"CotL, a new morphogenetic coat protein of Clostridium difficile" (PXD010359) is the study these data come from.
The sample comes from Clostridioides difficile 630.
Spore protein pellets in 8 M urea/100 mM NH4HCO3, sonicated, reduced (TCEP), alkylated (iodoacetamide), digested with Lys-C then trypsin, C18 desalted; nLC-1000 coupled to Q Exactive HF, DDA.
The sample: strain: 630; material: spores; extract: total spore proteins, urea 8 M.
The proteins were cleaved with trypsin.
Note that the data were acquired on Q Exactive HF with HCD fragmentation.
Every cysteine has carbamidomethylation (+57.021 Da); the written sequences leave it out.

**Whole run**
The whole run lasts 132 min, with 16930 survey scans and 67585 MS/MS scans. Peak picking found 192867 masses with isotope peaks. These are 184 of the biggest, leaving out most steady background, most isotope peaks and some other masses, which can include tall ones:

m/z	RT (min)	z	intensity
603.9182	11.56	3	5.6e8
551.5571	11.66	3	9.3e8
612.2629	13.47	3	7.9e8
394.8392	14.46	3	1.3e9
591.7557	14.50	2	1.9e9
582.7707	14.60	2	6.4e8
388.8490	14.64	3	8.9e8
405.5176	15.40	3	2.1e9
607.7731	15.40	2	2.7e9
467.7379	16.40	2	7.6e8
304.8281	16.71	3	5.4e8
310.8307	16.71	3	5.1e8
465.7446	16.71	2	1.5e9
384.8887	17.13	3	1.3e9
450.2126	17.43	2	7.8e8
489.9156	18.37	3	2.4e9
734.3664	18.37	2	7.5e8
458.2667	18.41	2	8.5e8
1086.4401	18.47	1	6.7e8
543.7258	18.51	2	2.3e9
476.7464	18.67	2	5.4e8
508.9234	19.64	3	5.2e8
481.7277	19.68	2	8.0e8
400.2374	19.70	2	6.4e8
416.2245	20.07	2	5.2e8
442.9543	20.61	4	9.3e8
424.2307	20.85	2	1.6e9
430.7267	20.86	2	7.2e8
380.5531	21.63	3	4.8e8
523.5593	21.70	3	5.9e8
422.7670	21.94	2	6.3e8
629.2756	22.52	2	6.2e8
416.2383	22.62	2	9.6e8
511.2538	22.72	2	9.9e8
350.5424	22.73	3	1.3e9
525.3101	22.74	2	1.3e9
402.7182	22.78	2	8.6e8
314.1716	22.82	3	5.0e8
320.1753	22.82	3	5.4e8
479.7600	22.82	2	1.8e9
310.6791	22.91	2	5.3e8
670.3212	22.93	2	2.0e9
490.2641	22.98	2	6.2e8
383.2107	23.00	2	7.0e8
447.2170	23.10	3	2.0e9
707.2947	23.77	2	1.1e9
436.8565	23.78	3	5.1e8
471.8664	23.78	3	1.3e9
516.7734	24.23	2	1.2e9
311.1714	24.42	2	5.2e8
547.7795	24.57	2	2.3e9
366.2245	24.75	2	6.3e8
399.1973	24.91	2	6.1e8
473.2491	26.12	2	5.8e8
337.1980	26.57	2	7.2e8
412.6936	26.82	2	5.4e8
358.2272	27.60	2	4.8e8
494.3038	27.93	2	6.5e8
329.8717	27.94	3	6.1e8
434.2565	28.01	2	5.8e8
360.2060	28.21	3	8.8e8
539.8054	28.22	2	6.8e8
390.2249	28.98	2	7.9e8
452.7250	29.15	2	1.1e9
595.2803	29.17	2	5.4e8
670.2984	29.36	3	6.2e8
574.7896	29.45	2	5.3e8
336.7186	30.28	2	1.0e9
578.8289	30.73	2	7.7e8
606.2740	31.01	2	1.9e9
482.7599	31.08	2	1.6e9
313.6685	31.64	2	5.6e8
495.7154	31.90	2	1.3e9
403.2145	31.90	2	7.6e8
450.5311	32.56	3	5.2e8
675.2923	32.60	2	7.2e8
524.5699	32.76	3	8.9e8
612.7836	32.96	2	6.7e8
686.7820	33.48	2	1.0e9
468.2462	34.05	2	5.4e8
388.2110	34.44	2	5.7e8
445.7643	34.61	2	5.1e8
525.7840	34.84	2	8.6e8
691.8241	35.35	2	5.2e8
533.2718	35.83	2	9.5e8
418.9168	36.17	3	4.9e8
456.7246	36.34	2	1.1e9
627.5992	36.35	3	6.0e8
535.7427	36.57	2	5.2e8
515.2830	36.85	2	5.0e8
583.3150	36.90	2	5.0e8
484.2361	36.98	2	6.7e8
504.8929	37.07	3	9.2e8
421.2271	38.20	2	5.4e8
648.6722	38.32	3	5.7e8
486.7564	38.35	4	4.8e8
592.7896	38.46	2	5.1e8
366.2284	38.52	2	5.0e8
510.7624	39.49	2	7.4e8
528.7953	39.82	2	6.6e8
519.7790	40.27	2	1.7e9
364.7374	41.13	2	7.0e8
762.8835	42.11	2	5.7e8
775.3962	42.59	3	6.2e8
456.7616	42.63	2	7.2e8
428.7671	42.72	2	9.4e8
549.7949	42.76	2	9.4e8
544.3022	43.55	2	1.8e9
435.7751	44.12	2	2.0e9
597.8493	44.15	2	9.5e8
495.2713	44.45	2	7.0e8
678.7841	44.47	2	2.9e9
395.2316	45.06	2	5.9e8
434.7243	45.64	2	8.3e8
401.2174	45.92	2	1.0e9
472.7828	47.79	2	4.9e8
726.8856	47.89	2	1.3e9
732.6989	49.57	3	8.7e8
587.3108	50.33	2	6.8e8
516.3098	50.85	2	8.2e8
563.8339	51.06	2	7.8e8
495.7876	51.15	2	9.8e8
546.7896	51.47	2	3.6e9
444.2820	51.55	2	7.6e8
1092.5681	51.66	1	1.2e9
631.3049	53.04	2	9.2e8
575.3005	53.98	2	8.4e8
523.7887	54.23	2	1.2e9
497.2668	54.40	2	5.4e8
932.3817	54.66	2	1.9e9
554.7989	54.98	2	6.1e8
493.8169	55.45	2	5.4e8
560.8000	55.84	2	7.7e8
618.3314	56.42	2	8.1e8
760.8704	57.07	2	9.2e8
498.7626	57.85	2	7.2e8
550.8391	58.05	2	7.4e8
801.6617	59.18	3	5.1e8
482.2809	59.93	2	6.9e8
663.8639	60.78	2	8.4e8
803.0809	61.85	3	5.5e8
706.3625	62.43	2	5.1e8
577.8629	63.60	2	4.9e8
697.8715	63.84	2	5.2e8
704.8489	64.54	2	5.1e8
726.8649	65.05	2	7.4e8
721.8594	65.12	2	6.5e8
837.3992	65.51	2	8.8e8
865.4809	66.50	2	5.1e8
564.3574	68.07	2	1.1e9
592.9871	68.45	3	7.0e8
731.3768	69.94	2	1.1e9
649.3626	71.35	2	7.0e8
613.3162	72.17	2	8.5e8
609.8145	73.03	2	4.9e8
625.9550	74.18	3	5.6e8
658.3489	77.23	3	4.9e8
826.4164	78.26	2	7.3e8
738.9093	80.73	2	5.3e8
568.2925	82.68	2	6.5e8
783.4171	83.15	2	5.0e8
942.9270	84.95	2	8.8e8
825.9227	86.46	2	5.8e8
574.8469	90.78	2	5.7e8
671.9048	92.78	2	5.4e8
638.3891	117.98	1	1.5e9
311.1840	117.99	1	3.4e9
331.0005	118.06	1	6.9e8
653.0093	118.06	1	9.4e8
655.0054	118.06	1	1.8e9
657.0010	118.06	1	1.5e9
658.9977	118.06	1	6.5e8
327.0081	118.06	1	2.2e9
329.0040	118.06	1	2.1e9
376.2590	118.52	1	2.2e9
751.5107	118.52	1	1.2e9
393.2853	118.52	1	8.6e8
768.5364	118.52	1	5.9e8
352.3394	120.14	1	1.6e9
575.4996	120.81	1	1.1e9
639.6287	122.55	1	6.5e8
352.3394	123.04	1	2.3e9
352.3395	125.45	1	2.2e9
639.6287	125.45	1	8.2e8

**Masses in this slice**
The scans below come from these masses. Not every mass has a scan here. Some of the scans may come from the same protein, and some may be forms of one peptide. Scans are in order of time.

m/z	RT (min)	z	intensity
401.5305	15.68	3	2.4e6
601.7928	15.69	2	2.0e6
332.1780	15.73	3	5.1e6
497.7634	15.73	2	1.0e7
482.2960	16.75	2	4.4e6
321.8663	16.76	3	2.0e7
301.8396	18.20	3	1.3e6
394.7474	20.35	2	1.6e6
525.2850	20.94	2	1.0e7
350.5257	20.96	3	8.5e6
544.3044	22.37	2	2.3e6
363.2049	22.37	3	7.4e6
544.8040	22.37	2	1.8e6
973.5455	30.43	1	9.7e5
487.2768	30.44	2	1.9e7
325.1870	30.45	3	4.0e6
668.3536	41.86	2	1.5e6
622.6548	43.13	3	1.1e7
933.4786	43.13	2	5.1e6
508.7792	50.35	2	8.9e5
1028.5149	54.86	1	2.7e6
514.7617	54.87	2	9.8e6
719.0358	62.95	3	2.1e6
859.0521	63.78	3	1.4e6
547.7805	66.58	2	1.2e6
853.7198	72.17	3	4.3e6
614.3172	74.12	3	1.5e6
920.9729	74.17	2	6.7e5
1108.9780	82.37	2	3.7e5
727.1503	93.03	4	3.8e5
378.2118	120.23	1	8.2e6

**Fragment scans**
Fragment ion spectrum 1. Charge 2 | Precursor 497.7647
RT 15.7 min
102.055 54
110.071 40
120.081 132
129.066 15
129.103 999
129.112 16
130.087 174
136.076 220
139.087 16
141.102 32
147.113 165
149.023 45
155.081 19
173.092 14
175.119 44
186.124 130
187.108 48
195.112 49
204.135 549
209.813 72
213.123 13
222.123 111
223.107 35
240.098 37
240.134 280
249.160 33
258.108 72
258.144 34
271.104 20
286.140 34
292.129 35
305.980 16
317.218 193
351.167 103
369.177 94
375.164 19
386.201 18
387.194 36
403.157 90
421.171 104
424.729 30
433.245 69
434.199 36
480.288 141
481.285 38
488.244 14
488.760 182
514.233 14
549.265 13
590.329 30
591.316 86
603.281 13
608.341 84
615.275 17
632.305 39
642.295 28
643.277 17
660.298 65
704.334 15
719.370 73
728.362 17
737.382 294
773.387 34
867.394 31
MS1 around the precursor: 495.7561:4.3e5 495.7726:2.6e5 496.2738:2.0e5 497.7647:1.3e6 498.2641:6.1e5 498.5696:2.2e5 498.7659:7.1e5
What each peak is:
147.113 → y1 +K
204.135 → y2 +G
317.218 → y3 +I
480.288 → y4 +Y
608.341 → y5 +Q
737.382 → y6 +E
433.245 → y7++ +K
258.144 → b2 +EK
387.194 → b3 +E
129.103 → y1-H2O
130.087 → y1-NH3
186.124 → y2-H2O
187.108 → y2-NH3
591.316 → y5-NH3
719.370 → y6-H2O
424.729 → y7-NH3++
240.134 → b2-H2O
369.177 → b3-H2O
660.298 → b5-H2O
773.387 → b6-H2O
102.055 → a1
488.760 → p-H2O++
240.098 → int(EQ-H2O)
258.108 → int(EQ)
292.129 → int(QY)
421.171 → int(EQY)
549.265 → int(KEQY)
136.076 → Imm-Y
Call: EKEQYIGK [0.99]

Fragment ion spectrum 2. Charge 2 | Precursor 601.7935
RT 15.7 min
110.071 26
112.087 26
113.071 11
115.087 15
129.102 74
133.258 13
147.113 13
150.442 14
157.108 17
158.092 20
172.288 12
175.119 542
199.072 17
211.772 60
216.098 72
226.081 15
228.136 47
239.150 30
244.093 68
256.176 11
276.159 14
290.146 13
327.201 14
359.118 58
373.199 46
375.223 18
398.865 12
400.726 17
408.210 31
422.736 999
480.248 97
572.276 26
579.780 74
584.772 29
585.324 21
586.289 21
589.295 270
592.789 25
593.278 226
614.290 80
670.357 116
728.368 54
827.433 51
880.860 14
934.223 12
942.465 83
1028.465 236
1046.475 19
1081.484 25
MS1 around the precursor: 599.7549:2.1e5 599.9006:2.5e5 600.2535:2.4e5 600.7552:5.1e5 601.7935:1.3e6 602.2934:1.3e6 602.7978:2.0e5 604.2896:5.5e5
What each peak is:
175.119 → y1 +R
290.146 → y2 +D
589.295 → y5 +PTT
373.199 → y6++ +R
422.736 → y7++ +V
480.248 → y8++ +D
244.093 → b2 +NE
359.118 → b3 +D
614.290 → b5 +VR
1028.465 → b9
157.108 → y1-H2O
158.092 → y1-NH3
728.368 → y6-NH3
827.433 → y7-NH3
942.465 → y8-NH3
226.081 → b2-H2O
216.098 → a2
592.789 → p-H2O++
593.278 → p-NH3++
256.176 → int(VR)
112.087 → Imm-R-NH3
Call: NEDVRPTTDR [0.90]

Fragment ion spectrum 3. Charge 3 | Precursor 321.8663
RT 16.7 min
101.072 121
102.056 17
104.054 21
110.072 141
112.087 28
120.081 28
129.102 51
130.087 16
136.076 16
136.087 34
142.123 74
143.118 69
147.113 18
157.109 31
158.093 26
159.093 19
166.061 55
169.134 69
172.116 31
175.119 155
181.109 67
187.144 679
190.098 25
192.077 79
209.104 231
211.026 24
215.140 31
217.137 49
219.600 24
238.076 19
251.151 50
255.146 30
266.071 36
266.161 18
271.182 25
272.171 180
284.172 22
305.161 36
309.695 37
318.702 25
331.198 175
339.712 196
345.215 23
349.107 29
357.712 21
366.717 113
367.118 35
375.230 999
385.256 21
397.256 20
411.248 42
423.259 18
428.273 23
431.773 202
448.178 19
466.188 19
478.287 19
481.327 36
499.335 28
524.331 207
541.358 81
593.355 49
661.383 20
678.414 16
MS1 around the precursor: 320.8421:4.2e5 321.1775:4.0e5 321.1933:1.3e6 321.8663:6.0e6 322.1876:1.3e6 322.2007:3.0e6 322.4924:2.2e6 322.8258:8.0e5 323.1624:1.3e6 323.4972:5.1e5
What each peak is:
175.119 → y1 +R
272.171 → y2 +P
428.273 → y3 +R
541.358 → y4 +L
271.182 → y4++
678.414 → y5 +H
339.712 → y5++
375.230 → y6++ +A
431.773 → y7++ +I
215.140 → b2 +TI
157.109 → y1-H2O
158.093 → y1-NH3
255.146 → y2-NH3
411.248 → y3-NH3
524.331 → y4-NH3
661.383 → y5-NH3
331.198 → y5-NH3++
366.717 → y6-NH3++
423.259 → y7-NH3++
187.144 → a2
181.109 → int(AH-CO)
209.104 → int(AH)
251.151 → int(HL)
478.287 → int(AHLR)
110.072 → Imm-H
112.087 → Imm-R-NH3
Call: TIAHLRPR [0.99]

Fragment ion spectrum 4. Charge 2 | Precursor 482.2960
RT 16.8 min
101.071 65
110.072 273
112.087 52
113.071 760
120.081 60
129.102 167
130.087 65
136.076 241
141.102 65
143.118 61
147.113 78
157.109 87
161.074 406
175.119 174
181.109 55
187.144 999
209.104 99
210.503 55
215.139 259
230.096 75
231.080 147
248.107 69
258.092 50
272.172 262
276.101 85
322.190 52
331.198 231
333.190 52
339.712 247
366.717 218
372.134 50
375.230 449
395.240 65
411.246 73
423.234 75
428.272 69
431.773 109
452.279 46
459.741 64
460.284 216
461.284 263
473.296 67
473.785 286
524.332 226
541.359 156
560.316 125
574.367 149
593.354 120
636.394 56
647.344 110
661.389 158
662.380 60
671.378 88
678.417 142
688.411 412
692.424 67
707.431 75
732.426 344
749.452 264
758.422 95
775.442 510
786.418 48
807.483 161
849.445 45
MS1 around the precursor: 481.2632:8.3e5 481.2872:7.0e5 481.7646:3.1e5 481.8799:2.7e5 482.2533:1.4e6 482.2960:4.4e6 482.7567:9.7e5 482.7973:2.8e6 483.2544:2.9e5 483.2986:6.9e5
The same neutral mass as scan 3, in a different charge state and at about the same time. Shared peaks include that scan's y1, y2, y3, y4, y5, y5++, y6++ and y7++.
What each peak is:
175.119 → y1 +R
272.172 → y2 +P
428.272 → y3 +R
541.359 → y4 +L
678.417 → y5 +H
339.712 → y5++
749.452 → y6 +A
375.230 → y6++
431.773 → y7++ +I
215.139 → b2 +TI
423.234 → b4 +AH
692.424 → b6 +LR
395.240 → b7++ +P
157.109 → y1-H2O
411.246 → y3-NH3
524.332 → y4-NH3
661.389 → y5-NH3
331.198 → y5-NH3++
732.426 → y6-NH3
366.717 → y6-NH3++
187.144 → a2
473.296 → p-H2O++
473.785 → p-NH3++
181.109 → int(AH-CO)
209.104 → int(AH)
322.190 → int(IAH)
110.072 → Imm-H
112.087 → Imm-R-NH3
Call: TIAHLRPR [0.99]

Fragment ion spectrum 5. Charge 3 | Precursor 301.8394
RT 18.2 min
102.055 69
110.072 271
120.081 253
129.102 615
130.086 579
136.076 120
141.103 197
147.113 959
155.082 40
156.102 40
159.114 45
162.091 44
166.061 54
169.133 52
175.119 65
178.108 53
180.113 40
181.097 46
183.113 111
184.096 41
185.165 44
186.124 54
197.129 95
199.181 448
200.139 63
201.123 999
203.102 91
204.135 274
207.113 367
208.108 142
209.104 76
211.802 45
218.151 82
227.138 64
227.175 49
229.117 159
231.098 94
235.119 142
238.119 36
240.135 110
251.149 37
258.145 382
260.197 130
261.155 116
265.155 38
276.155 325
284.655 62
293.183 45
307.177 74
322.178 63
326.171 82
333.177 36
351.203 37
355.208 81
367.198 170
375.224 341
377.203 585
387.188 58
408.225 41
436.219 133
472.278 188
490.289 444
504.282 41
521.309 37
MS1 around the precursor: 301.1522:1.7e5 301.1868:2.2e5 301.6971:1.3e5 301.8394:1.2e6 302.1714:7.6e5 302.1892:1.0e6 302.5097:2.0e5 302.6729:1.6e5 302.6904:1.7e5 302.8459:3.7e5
What each peak is:
147.113 → y1 +K
218.151 → y2 +A
355.208 → y3 +H
178.108 → y3++
436.219 → b4
129.102 → y1-H2O
130.086 → y1-NH3
200.139 → y2-H2O
201.123 → y2-NH3
208.108 → b2-H2O
307.177 → b3-H2O
408.225 → a4
110.072 → Imm-H
Call: QPVE(-h2o)IHAK [0.80]

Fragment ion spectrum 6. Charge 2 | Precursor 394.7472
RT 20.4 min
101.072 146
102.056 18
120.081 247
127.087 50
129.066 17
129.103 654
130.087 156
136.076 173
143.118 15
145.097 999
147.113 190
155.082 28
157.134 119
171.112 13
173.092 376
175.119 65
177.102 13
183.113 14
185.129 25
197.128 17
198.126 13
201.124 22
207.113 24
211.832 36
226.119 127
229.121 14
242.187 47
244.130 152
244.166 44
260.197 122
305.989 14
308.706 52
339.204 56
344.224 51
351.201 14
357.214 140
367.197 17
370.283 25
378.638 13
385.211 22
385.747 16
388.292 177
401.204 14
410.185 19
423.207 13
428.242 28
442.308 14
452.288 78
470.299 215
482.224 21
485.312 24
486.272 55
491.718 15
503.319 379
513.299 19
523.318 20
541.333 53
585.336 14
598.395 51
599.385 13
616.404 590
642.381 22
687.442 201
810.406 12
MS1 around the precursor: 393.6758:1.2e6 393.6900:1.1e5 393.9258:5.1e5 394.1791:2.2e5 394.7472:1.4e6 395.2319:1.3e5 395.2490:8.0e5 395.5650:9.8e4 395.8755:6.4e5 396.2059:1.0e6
What each peak is:
147.113 → y1 +K
260.197 → y2 +L
388.292 → y3 +K
503.319 → y4 +D
616.404 → y5 +I
308.706 → y5++
687.442 → y6 +A
344.224 → y6++
173.092 → b2 +TA
401.204 → b4 +ID
642.381 → b6 +KL
129.103 → y1-H2O
130.087 → y1-NH3
242.187 → y2-H2O
370.283 → y3-H2O
485.312 → y4-H2O
598.395 → y5-H2O
155.082 → b2-H2O
145.097 → a2
385.747 → p-H2O++
157.134 → int(AI-CO)
185.129 → int(AI)
201.124 → int(ID-CO)
229.121 → int(ID)
244.130 → int(DK)
357.214 → int(IDK)
470.299 → int(IDKL)
Call: TAIDKLK [0.99]

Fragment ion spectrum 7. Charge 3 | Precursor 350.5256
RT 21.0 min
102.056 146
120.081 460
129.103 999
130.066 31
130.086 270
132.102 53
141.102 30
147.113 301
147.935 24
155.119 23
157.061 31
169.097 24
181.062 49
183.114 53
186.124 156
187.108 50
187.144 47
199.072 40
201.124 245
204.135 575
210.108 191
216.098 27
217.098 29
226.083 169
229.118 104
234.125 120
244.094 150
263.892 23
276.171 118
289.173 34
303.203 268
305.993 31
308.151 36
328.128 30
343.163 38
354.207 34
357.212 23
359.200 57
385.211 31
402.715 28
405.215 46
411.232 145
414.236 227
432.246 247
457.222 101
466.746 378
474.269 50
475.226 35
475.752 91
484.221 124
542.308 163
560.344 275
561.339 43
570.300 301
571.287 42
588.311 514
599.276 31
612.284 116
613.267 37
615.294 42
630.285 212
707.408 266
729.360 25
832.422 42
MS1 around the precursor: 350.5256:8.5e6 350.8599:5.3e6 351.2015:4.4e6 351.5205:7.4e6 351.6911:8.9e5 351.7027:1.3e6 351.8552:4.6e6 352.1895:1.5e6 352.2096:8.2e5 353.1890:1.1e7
What each peak is:
147.113 → y1 +K
204.135 → y2 +G
303.203 → y3 +V
432.246 → y4 +E
560.344 → y5 +K
707.408 → y6 +F
354.207 → y6++
411.232 → y7++ +N
475.752 → y8++ +E
229.118 → b2 +VE
343.163 → b3 +N
129.103 → y1-H2O
130.086 → y1-NH3
186.124 → y2-H2O
187.108 → y2-NH3
414.236 → y4-H2O
402.715 → y7-NH3++
466.746 → y8-H2O++
729.360 → b6-H2O
201.124 → a2
216.098 → int(EN-CO)
226.083 → int(EN-H2O)
244.094 → int(EN)
276.171 → int(FK)
357.212 → int(KEV)
405.215 → int(FKE)
102.056 → Imm-E
120.081 → Imm-F
Call: VENFKEVGK [0.99]

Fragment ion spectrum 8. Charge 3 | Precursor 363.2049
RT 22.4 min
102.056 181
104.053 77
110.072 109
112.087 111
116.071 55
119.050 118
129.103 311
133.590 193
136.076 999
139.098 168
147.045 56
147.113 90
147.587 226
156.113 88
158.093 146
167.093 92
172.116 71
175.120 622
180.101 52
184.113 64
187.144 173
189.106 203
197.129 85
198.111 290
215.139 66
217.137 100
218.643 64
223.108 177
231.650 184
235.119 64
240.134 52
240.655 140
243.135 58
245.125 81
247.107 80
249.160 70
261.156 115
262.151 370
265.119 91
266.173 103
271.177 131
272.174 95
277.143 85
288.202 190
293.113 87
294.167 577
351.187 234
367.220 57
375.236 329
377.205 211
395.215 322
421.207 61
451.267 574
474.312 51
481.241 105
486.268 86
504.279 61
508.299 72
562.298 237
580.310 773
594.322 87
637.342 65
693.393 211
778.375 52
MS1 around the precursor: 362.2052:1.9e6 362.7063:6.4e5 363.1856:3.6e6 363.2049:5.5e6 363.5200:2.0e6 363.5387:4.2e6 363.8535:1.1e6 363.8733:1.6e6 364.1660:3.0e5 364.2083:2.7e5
What each peak is:
175.120 → y1 +R
288.202 → y2 +L
451.267 → y3 +Y
580.310 → y4 +E
693.393 → y5 +L
294.167 → b2 +RH
147.587 → b2++
395.215 → b3 +T
198.111 → b3++
508.299 → b4 +L
637.342 → b5 +E
158.093 → y1-NH3
271.177 → y2-NH3
562.298 → y4-H2O
277.143 → b2-NH3
377.205 → b3-H2O
189.106 → b3-H2O++
266.173 → a2
367.220 → a3
187.144 → int(TL-CO)
197.129 → int(TL-H2O)
215.139 → int(TL)
243.135 → int(LE)
265.119 → int(EY-CO)
293.113 → int(EY)
481.241 → int(HTLE)
102.056 → Imm-E
110.072 → Imm-H
112.087 → Imm-R-NH3
136.076 → Imm-Y
Call: RHTLEYLR [0.99]

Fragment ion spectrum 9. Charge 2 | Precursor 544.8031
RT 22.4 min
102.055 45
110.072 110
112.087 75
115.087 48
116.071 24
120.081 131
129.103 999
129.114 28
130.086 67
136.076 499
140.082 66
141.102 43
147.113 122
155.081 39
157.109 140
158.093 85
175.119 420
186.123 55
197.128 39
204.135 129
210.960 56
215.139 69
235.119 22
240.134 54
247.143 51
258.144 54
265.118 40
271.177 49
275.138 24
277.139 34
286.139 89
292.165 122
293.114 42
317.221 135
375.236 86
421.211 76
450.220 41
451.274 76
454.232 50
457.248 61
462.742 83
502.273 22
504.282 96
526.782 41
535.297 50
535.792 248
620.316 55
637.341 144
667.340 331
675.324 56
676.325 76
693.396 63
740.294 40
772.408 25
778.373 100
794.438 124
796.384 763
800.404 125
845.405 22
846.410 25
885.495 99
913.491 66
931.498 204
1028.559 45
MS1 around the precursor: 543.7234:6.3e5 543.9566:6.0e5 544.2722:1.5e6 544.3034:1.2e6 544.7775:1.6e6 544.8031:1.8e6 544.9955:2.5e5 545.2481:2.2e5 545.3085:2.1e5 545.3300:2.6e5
What each peak is:
175.119 → y1 +R
693.396 → y5
794.438 → y6 +T
931.498 → y7 +H
637.341 → b5
800.404 → b6 +Y
913.491 → b7 +L
457.248 → b7++
157.109 → y1-H2O
158.093 → y1-NH3
271.177 → y2-NH3
277.139 → b2-NH3
620.316 → b5-NH3
129.114 → a1
772.408 → a6
885.495 → a7
535.297 → p-H2O++
535.792 → p-NH3++
102.055 → Imm-E
110.072 → Imm-H
112.087 → Imm-R-NH3
136.076 → Imm-Y
Call: RHTLEYLR via the M+1 peak [0.99]

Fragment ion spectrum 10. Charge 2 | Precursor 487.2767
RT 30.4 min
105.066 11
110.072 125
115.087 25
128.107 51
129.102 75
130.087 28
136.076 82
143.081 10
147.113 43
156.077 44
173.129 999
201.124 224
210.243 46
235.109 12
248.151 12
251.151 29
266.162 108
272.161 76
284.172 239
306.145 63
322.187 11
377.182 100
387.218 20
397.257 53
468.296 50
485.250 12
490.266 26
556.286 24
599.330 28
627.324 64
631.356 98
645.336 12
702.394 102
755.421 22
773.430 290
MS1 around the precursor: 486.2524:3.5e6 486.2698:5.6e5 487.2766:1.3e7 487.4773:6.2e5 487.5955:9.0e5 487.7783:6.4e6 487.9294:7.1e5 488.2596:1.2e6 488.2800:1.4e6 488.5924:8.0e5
What each peak is:
147.113 → y1 +K
284.172 → y2 +H
397.257 → y3 +I
468.296 → y4 +A
631.356 → y5 +Y
702.394 → y6 +A
773.430 → y7 +A
387.218 → y7++
201.124 → b2 +SI
272.161 → b3 +A
129.102 → y1-H2O
130.087 → y1-NH3
266.162 → y2-H2O
173.129 → a2
115.087 → int(AA-CO)
143.081 → int(AA)
235.109 → int(AY)
251.151 → int(IH)
306.145 → int(AAY)
322.187 → int(AIH)
377.182 → int(AAYA)
485.250 → int(YAIH)
110.072 → Imm-H
136.076 → Imm-Y
Call: SIAAYAIHK [0.99]

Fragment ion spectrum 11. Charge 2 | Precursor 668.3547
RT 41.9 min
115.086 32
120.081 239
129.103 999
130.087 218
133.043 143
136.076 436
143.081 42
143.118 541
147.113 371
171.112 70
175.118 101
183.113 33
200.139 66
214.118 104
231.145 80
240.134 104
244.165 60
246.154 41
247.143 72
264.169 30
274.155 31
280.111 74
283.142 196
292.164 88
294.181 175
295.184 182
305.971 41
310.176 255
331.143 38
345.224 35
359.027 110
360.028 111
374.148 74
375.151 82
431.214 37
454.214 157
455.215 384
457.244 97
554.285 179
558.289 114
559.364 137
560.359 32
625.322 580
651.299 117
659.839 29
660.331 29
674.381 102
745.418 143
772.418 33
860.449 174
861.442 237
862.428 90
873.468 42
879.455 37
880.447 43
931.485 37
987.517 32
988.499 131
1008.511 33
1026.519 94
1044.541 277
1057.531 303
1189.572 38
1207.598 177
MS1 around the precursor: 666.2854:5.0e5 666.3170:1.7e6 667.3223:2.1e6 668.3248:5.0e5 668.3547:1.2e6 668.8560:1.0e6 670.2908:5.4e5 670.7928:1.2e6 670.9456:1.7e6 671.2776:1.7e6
What each peak is:
147.113 → y1 +K
310.176 → y2 +Y
457.244 → y3 +F
558.289 → y4 +T
772.418 → y6 +TL
873.468 → y7 +T
987.517 → y8 +N
1044.541 → y9 +G
1207.598 → y10 +Y
292.164 → b2 +KY
879.455 → b8
1026.519 → b9 +F
1189.572 → b10 +Y
129.103 → y1-H2O
130.087 → y1-NH3
274.155 → b2-H2O
861.442 → b8-H2O
862.428 → b8-NH3
1008.511 → b9-H2O
264.169 → a2
659.839 → p-NH3++
120.081 → Imm-F
136.076 → Imm-Y
Call: KYGNTTLTFYK [0.90]

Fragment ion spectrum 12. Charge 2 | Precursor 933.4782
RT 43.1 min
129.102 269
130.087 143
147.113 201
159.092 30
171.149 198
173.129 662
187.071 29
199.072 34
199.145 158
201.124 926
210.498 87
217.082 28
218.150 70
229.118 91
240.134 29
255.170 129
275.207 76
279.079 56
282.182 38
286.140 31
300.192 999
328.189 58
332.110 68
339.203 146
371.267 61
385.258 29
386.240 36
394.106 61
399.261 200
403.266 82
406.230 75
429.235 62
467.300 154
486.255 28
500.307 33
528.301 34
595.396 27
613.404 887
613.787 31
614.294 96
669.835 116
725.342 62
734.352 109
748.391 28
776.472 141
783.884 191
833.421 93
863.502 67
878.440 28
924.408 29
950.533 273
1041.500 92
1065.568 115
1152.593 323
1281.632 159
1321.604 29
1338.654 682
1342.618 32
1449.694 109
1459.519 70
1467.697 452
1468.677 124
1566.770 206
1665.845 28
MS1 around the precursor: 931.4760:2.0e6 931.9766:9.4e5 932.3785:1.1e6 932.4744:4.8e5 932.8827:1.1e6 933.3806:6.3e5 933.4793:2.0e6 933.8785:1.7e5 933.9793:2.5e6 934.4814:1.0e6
What each peak is:
147.113 → y1 +K
275.207 → y2 +K
403.266 → y3 +Q
613.404 → y5 +PL
776.472 → y6 +Y
863.502 → y7 +S
950.533 → y8 +S
1065.568 → y9 +D
1152.593 → y10 +S
1281.632 → y11 +E
1338.654 → y12 +G
669.835 → y12++
1467.697 → y13 +E
734.352 → y13++
1566.770 → y14 +V
783.884 → y14++
1665.845 → y15 +V
833.421 → y15++
201.124 → b2 +SI
300.192 → b3 +V
399.261 → b4 +V
528.301 → b5 +E
129.102 → y1-H2O
130.087 → y1-NH3
385.258 → y3-H2O
386.240 → y3-NH3
1449.694 → y13-H2O
725.342 → y13-H2O++
282.182 → b3-H2O
173.129 → a2
371.267 → a4
500.307 → a5
171.149 → int(VV-CO)
187.071 → int(EG)
199.072 → int(ES-H2O)
199.145 → int(VV)
217.082 → int(ES)
229.118 → int(VE)
286.140 → int(VEG)
328.189 → int(VVE)
332.110 → int(ESD)
339.203 → int(PLQ)
467.300 → int(PLQK)
Call: SIVVEGESDSSYPLQKK [0.99]

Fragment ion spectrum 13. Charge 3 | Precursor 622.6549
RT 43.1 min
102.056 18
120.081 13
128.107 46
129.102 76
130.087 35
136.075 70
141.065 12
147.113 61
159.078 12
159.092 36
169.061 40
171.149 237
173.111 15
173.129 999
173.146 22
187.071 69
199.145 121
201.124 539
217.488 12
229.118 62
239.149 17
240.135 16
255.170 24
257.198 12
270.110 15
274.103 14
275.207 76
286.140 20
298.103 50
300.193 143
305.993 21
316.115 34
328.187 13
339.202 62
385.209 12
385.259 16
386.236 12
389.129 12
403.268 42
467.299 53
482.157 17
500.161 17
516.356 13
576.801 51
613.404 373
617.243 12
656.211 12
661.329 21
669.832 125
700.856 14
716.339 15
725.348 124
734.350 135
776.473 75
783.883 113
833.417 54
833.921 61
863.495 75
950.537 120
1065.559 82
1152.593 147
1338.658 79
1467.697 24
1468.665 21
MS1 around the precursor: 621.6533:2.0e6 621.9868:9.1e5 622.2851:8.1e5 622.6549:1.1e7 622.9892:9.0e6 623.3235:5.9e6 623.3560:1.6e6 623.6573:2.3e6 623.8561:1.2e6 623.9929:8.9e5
Same neutral mass as scan 12, in a different charge state and at about the same time. Recurring here: scan 12's y9, y10, y12, y12++, y13, y13++, y14++ and y15++.
What each peak is:
147.113 → y1 +K
275.207 → y2 +K
403.268 → y3 +Q
516.356 → y4 +L
613.404 → y5 +P
776.473 → y6 +Y
863.495 → y7 +S
950.537 → y8 +S
1065.559 → y9 +D
1152.593 → y10 +S
576.801 → y10++
1338.658 → y12 +GE
669.832 → y12++
1467.697 → y13 +E
734.350 → y13++
783.883 → y14++ +V
833.417 → y15++ +V
201.124 → b2 +SI
300.193 → b3 +V
129.102 → y1-H2O
130.087 → y1-NH3
257.198 → y2-H2O
385.259 → y3-H2O
386.236 → y3-NH3
725.348 → y13-H2O++
173.129 → a2
159.078 → int(EG-CO)
169.061 → int(EG-H2O)
171.149 → int(VV-CO)
187.071 → int(EG)
199.145 → int(VV)
229.118 → int(VE)
274.103 → int(GES)
286.140 → int(VEG)
298.103 → int(EGE-H2O)
316.115 → int(EGE)
328.187 → int(VVE)
339.202 → int(PLQ)
385.209 → int(VVEG)
389.129 → int(GESD)
467.299 → int(PLQK)
102.056 → Imm-E
136.075 → Imm-Y
833.921 → y15++ isotope
Call: SIVVEGESDSSYPLQKK [0.99]

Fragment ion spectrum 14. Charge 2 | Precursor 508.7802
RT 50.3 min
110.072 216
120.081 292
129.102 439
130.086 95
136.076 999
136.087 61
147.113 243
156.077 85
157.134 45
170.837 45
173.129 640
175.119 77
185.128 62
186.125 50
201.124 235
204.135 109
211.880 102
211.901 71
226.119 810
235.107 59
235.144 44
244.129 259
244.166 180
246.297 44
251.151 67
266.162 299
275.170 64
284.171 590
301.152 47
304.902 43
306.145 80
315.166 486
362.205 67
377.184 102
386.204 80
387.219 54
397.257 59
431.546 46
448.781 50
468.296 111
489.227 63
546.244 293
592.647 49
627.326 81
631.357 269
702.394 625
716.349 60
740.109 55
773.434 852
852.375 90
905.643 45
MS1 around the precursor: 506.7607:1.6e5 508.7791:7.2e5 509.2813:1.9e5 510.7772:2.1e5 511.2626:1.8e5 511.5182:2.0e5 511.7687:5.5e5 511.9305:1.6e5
Relative to scan 10, this peptide measures about 43.01 Da heavier. Shared peaks include scan 10's y1, y2, y3, y4, y5, y6, y7 and y7++. Shifted by that mass: scan 10's b2 to 244.129, b3 to 315.166.
What each peak is:
147.113 → y1 +K
284.171 → y2 +H
397.257 → y3 +I
468.296 → y4 +A
631.357 → y5 +Y
702.394 → y6 +A
773.434 → y7 +A
387.219 → y7++
244.129 → b2 +(carb)-SI
315.166 → b3 +A
386.204 → b4 +A
129.102 → y1-H2O
130.086 → y1-NH3
266.162 → y2-H2O
226.119 → b2-H2O
157.134 → int(IA-CO)
185.128 → int(IA)
235.107 → int(AY)
251.151 → int(IH)
306.145 → int(AAY)
377.184 → int(AAYA)
110.072 → Imm-H
136.076 → Imm-Y
Call: (carb)-SIAAYAIHK [0.90]

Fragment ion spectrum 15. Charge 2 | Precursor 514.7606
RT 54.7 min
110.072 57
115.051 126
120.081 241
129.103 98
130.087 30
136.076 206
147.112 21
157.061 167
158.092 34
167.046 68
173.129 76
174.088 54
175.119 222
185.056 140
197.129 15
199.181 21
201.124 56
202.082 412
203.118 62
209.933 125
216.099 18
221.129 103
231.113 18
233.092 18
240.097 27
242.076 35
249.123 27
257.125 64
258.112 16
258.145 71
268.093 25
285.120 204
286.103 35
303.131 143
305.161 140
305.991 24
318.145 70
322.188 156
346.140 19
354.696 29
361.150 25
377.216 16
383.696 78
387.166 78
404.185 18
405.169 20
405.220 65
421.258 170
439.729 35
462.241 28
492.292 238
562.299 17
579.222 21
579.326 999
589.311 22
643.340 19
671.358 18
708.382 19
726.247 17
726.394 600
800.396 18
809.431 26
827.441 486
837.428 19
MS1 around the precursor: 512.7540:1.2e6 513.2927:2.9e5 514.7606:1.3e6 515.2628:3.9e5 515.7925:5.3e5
What each peak is:
175.119 → y1 +R
322.188 → y2 +F
421.258 → y3 +V
492.292 → y4 +A
579.326 → y5 +S
726.394 → y6 +F
827.441 → y7 +T
202.082 → b2 +SN
303.131 → b3 +T
158.092 → y1-NH3
305.161 → y2-NH3
562.299 → y5-NH3
708.382 → y6-H2O
354.696 → y6-H2O++
809.431 → y7-H2O
405.220 → y7-H2O++
462.241 → y8-H2O++
185.056 → b2-NH3
285.120 → b3-H2O
286.103 → b3-NH3
174.088 → a2
216.099 → int(NT)
221.129 → int(TF-CO)
231.113 → int(TF-H2O)
249.123 → int(TF)
258.145 → int(SAV)
120.081 → Imm-F
Call: SNTFSAVFR [0.99]

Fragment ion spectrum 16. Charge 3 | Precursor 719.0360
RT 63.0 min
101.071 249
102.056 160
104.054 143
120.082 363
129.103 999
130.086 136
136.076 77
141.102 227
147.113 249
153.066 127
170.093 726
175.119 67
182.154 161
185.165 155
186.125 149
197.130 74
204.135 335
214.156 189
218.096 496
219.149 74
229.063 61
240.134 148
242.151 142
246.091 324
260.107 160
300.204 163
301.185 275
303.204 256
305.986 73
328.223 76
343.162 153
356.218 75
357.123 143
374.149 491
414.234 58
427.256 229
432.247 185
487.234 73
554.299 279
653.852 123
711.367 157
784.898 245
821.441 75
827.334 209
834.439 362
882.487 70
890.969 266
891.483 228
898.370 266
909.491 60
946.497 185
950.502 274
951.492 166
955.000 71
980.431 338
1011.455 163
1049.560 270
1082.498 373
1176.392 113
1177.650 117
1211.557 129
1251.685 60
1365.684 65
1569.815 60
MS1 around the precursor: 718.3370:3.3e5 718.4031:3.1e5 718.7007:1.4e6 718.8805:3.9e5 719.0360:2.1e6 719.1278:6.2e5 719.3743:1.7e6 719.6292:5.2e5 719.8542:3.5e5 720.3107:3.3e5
What each peak is:
147.113 → y1 +K
204.135 → y2 +G
303.204 → y3 +V
432.247 → y4 +E
821.441 → y7 +NFK
950.502 → y8 +E
1049.560 → y9 +V
1177.650 → y10 +K
653.852 → y11++ +E
711.367 → y12++ +D
784.898 → y13++ +F
834.439 → y14++ +V
890.969 → y15++ +I
955.000 → y16++ +Q
246.091 → b2 +NM
374.149 → b3 +Q
487.234 → b4 +I
129.103 → y1-H2O
130.086 → y1-NH3
186.125 → y2-H2O
414.234 → y4-H2O
946.497 → y16-NH3++
229.063 → b2-NH3
357.123 → b3-NH3
218.096 → a2
214.156 → int(QI-CO)
242.151 → int(QI)
260.107 → int(MQ)
343.162 → int(VEN)
101.071 → Imm-Q
102.056 → Imm-E
104.054 → Imm-M
120.082 → Imm-F
Call: NMQIVFDEKVENFKEVGK via the M+1 peak [0.99]

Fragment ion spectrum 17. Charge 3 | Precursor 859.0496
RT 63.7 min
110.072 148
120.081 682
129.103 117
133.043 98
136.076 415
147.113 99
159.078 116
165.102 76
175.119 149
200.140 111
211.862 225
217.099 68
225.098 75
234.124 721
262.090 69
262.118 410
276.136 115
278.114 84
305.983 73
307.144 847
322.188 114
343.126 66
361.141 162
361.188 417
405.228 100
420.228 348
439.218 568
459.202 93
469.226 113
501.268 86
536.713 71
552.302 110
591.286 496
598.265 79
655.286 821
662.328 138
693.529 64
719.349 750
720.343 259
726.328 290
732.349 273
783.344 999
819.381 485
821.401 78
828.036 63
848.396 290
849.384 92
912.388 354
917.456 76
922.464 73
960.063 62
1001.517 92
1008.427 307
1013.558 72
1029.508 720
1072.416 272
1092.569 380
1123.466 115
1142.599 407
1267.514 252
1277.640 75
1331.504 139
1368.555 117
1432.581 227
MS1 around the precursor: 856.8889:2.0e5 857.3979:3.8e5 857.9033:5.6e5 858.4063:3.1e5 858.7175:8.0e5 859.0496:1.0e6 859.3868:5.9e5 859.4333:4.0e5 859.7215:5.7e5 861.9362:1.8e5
What each peak is:
175.119 → y1 +R
322.188 → y2 +F
469.226 → y3 +M(ox)
598.265 → y4 +E
655.286 → y5 +G
726.328 → y6 +A
783.344 → y7 +G
912.388 → y8 +E
1072.416 → y9 +C
536.713 → y9++
1331.504 → y12 +GSD
262.118 → b2 +NF
361.188 → b3 +V
732.349 → b6 +YAH
819.381 → b7 +S
1029.508 → b9 +PI
1142.599 → b10 +I
405.228 → y3-CH4SO
591.286 → y5-CH4SO
662.328 → y6-CH4SO
719.349 → y7-CH4SO
848.396 → y8-CH4SO
1008.427 → y9-CH4SO
1368.555 → y13-CH4SO
234.124 → a2
1001.517 → a9
159.078 → int(TG)
225.098 → int(HS)
459.202 → int(YAHS)
110.072 → Imm-H
120.081 → Imm-F
133.043 → Imm-C(cam)
136.076 → Imm-Y
Call: NFVYAHSPIITGSDCEGAGEM(ox)FR via the M+1 peak [0.99]

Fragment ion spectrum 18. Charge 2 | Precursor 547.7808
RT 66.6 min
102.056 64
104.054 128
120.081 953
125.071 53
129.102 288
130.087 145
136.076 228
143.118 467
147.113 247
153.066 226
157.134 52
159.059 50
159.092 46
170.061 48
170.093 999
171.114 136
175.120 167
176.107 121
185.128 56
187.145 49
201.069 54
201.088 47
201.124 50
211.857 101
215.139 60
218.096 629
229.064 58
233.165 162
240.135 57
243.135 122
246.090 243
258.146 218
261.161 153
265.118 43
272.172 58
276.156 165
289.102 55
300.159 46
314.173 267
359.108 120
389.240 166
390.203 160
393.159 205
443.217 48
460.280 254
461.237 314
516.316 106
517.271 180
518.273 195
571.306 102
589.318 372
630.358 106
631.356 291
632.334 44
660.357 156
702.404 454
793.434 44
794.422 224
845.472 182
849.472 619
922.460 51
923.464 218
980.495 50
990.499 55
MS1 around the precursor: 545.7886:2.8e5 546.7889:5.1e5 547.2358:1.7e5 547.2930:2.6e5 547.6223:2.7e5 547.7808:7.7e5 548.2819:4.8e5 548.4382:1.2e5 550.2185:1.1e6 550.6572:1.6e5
What each peak is:
147.113 → y1 +K
276.156 → y2 +E
389.240 → y3 +I
460.280 → y4 +A
589.318 → y5 +E
702.404 → y6 +I
849.472 → y7 +F
246.090 → b2 +NM
393.159 → b3 +F
129.102 → y1-H2O
130.087 → y1-NH3
258.146 → y2-H2O
571.306 → y5-H2O
229.064 → b2-NH3
218.096 → a2
157.134 → int(AI-CO)
185.128 → int(AI)
201.088 → int(EA)
215.139 → int(IE-CO)
233.165 → int(FI-CO)
243.135 → int(IE)
261.161 → int(FI)
314.173 → int(IEA)
390.203 → int(FIE)
443.217 → int(EAIE)
461.237 → int(FIEA)
102.056 → Imm-E
104.054 → Imm-M
120.081 → Imm-F
Call: NMFIEAIEK [0.99]

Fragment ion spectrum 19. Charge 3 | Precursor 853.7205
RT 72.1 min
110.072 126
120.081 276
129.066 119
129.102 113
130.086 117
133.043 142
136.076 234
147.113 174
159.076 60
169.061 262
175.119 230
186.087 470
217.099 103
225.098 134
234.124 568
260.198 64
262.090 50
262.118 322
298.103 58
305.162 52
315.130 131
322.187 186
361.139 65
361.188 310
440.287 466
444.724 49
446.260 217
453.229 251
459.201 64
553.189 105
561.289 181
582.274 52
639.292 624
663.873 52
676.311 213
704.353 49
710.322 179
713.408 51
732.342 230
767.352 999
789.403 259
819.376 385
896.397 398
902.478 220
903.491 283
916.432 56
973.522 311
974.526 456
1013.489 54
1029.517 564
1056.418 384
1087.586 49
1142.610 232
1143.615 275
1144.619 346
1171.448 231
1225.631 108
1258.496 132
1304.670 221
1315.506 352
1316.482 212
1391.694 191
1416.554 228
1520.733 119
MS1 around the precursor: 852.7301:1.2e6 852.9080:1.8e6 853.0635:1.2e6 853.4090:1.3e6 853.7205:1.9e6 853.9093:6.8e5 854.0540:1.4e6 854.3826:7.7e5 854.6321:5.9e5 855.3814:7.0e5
What each peak is:
175.119 → y1 +R
322.187 → y2 +F
453.229 → y3 +M
582.274 → y4 +E
639.292 → y5 +G
710.322 → y6 +A
767.352 → y7 +G
896.397 → y8 +E
1056.418 → y9 +C
1171.448 → y10 +D
1258.496 → y11 +S
1315.506 → y12 +G
1416.554 → y13 +T
262.118 → b2 +NF
361.188 → b3 +V
732.342 → b6 +YAH
819.376 → b7 +S
916.432 → b8 +P
1029.517 → b9 +I
1142.610 → b10 +I
305.162 → y2-NH3
1225.631 → b11-H2O
234.124 → a2
704.353 → a6
129.066 → int(GA)
159.076 → int(TG)
186.087 → int(GAG)
225.098 → int(HS)
315.130 → int(EGAG)
361.139 → int(TGSD)
459.201 → int(YAHS)
110.072 → Imm-H
120.081 → Imm-F
133.043 → Imm-C(cam)
136.076 → Imm-Y
1143.615 → b10 isotope
1144.619 → b10 2nd isotope
Call: NFVYAHSPIITGSDCEGAGEMFR via the M+1 peak [0.99]

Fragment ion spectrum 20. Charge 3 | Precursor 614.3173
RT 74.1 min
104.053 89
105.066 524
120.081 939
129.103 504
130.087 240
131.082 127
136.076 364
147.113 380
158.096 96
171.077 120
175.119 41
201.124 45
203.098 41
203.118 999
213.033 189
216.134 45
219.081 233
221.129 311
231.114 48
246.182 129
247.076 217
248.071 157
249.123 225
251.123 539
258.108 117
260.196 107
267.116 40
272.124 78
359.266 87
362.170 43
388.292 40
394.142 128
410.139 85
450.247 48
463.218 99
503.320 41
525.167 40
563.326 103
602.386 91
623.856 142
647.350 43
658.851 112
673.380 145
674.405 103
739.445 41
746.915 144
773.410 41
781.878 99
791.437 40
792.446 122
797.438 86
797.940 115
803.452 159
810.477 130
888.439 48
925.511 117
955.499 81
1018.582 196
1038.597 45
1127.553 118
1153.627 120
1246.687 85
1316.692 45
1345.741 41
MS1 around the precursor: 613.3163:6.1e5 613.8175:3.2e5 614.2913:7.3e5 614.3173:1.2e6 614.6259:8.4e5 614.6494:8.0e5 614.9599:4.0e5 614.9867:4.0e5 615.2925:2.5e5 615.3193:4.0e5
What each peak is:
147.113 → y1 +K
246.182 → y2 +V
359.266 → y3 +I
674.405 → y6 +SID
803.452 → y7 +E
1018.582 → y9 +SK
1246.687 → y11 +DI
623.856 → y11++
1345.741 → y12 +V
673.380 → y12++
746.915 → y13++ +F
797.438 → y14++ +T
248.071 → b2 +SC
129.103 → y1-H2O
130.087 → y1-NH3
362.170 → int(FVD)
463.218 → int(TFVD)
120.081 → Imm-F
797.940 → y14++ isotope
Call: SCTFVDISKESIDIVK [0.99]
Probably mixed in: FMDMYDLDAHVDKIK (3+), giving y2 260.196, y3 388.292, b3 394.142, y4 503.320, y5 602.386, y6 739.445, y8 925.511, y9 1038.597, y10 1153.627, y11 1316.692

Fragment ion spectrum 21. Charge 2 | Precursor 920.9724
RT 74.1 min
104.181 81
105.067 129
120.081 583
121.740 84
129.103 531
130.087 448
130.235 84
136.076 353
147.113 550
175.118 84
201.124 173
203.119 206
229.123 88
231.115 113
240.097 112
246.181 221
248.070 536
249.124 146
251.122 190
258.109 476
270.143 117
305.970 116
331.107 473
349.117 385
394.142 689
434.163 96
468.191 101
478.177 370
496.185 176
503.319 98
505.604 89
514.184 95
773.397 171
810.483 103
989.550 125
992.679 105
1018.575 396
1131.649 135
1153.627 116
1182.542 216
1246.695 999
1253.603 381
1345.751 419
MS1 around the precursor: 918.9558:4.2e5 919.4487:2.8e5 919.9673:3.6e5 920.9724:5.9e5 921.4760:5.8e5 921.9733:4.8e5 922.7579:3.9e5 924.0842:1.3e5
The same neutral mass as scan 20, at another charge and at about the same time. The peaks in common include that scan's b2, y1, y2, y9, y11 and y12.
What each peak is:
147.113 → y1 +K
246.181 → y2 +V
1018.575 → y9
1131.649 → y10 +I
1246.695 → y11 +D
1345.751 → y12 +V
248.070 → b2 +SC
349.117 → b3 +T
496.185 → b4 +F
129.103 → y1-H2O
130.087 → y1-NH3
331.107 → b3-H2O
478.177 → b4-H2O
468.191 → a4
201.124 → int(IS)
249.124 → int(TF)
120.081 → Imm-F
Call: SCTFVDISKESIDIVK [0.99]

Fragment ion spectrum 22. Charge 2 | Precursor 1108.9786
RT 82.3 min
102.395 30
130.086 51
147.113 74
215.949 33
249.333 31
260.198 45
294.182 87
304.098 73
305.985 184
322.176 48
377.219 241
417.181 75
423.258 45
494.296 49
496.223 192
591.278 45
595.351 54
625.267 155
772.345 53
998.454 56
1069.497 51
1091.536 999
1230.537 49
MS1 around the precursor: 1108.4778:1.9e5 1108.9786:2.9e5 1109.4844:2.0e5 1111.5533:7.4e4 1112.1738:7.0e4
What each peak is: no assignments
Call: no reliable match

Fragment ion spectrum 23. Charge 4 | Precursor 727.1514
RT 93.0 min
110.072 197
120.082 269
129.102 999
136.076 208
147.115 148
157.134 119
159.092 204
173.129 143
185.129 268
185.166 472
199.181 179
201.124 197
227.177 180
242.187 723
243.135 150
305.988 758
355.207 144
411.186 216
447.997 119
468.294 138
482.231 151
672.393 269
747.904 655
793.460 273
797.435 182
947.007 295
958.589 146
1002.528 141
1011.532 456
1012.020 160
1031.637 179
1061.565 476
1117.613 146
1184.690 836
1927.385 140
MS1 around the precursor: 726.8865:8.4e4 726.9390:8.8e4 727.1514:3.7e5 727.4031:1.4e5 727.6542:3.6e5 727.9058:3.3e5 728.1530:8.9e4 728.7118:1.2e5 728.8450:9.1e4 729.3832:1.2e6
What each peak is:
147.115 → y1 +K
355.207 → y3 +HA
468.294 → y4 +I
793.460 → y7 +PVE
747.904 → y14++
797.435 → y15++ +V
947.007 → y18++ +GEL
1011.532 → y19++ +E
1117.613 → y21++ +LV
185.129 → b2 +LA
672.393 → b7
129.102 → y1-H2O
201.124 → y2-NH3
1002.528 → y19-H2O++
157.134 → a2
110.072 → Imm-H
Call: LAISSSILVEGELVSTEGAKQPVEIHAK [0.90]

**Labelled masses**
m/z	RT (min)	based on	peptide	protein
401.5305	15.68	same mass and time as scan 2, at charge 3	NEDVRPTTDR	Rna methyltransferase, rsmd family (Q182P7)
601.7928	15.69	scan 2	NEDVRPTTDR	Rna methyltransferase, rsmd family (Q182P7)
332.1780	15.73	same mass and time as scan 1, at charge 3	EKEQYIGK	asnC
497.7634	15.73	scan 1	EKEQYIGK	asnC
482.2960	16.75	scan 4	TIAHLRPR	asnC
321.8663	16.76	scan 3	TIAHLRPR	asnC
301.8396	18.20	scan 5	QPVE(-h2o)IHAK (uncertain)	asnC, if the peptide is right
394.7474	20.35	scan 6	TAIDKLK	Rna methyltransferase, rsmd family (Q182P7)
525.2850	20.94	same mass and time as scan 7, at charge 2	VENFKEVGK	asnC
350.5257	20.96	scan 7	VENFKEVGK	asnC
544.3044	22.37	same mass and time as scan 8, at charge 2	RHTLEYLR	asnC
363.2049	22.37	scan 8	RHTLEYLR	asnC
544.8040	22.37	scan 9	RHTLEYLR via the M+1 peak	asnC
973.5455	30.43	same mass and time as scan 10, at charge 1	SIAAYAIHK	asnC
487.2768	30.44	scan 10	SIAAYAIHK	asnC
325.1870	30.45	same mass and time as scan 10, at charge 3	SIAAYAIHK	asnC
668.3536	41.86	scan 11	KYGNTTLTFYK	Rna methyltransferase, rsmd family (Q182P7)
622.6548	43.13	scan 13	SIVVEGESDSSYPLQKK	asnC
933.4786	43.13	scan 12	SIVVEGESDSSYPLQKK	asnC
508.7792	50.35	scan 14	(carb)-SIAAYAIHK	asnC
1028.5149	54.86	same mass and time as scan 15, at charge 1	SNTFSAVFR	asnC
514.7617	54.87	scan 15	SNTFSAVFR	asnC
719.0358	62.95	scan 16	NMQIVFDEKVENFKEVGK via the M+1 peak	asnC
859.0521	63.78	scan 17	NFVYAHSPIITGSDCEGAGEM(ox)FR via the M+1 peak	asnC
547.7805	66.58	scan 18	NMFIEAIEK	Rna methyltransferase, rsmd family (Q182P7)
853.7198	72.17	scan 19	NFVYAHSPIITGSDCEGAGEMFR via the M+1 peak	asnC
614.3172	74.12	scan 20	SCTFVDISKESIDIVK	Rna methyltransferase, rsmd family (Q182P7)
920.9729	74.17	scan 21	SCTFVDISKESIDIVK	Rna methyltransferase, rsmd family (Q182P7)
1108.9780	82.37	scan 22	unknown	-
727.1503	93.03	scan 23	LAISSSILVEGELVSTEGAKQPVEIHAK	asnC
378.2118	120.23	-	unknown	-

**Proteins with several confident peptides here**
- Scans 1, 3, 4, 7, 8, 9, 10, 12, 13, 14, 15, 16, 17, 19 and 23: 10 peptides of Asparagine--tRNA ligase (asnC, Q185B5). These scans cover residues 14-21, 51-138, 141-149 and 155-177 of its 465 residues. Scan 5 may belong here too.
- Scans 2, 6, 11, 18, 20 and 21: 5 peptides of Rna methyltransferase, rsmd family (CD630_25590, Q182P7). These scans cover residues 18-27, 66-81, 102-108, 126-134 and 171-181 of its 184 residues.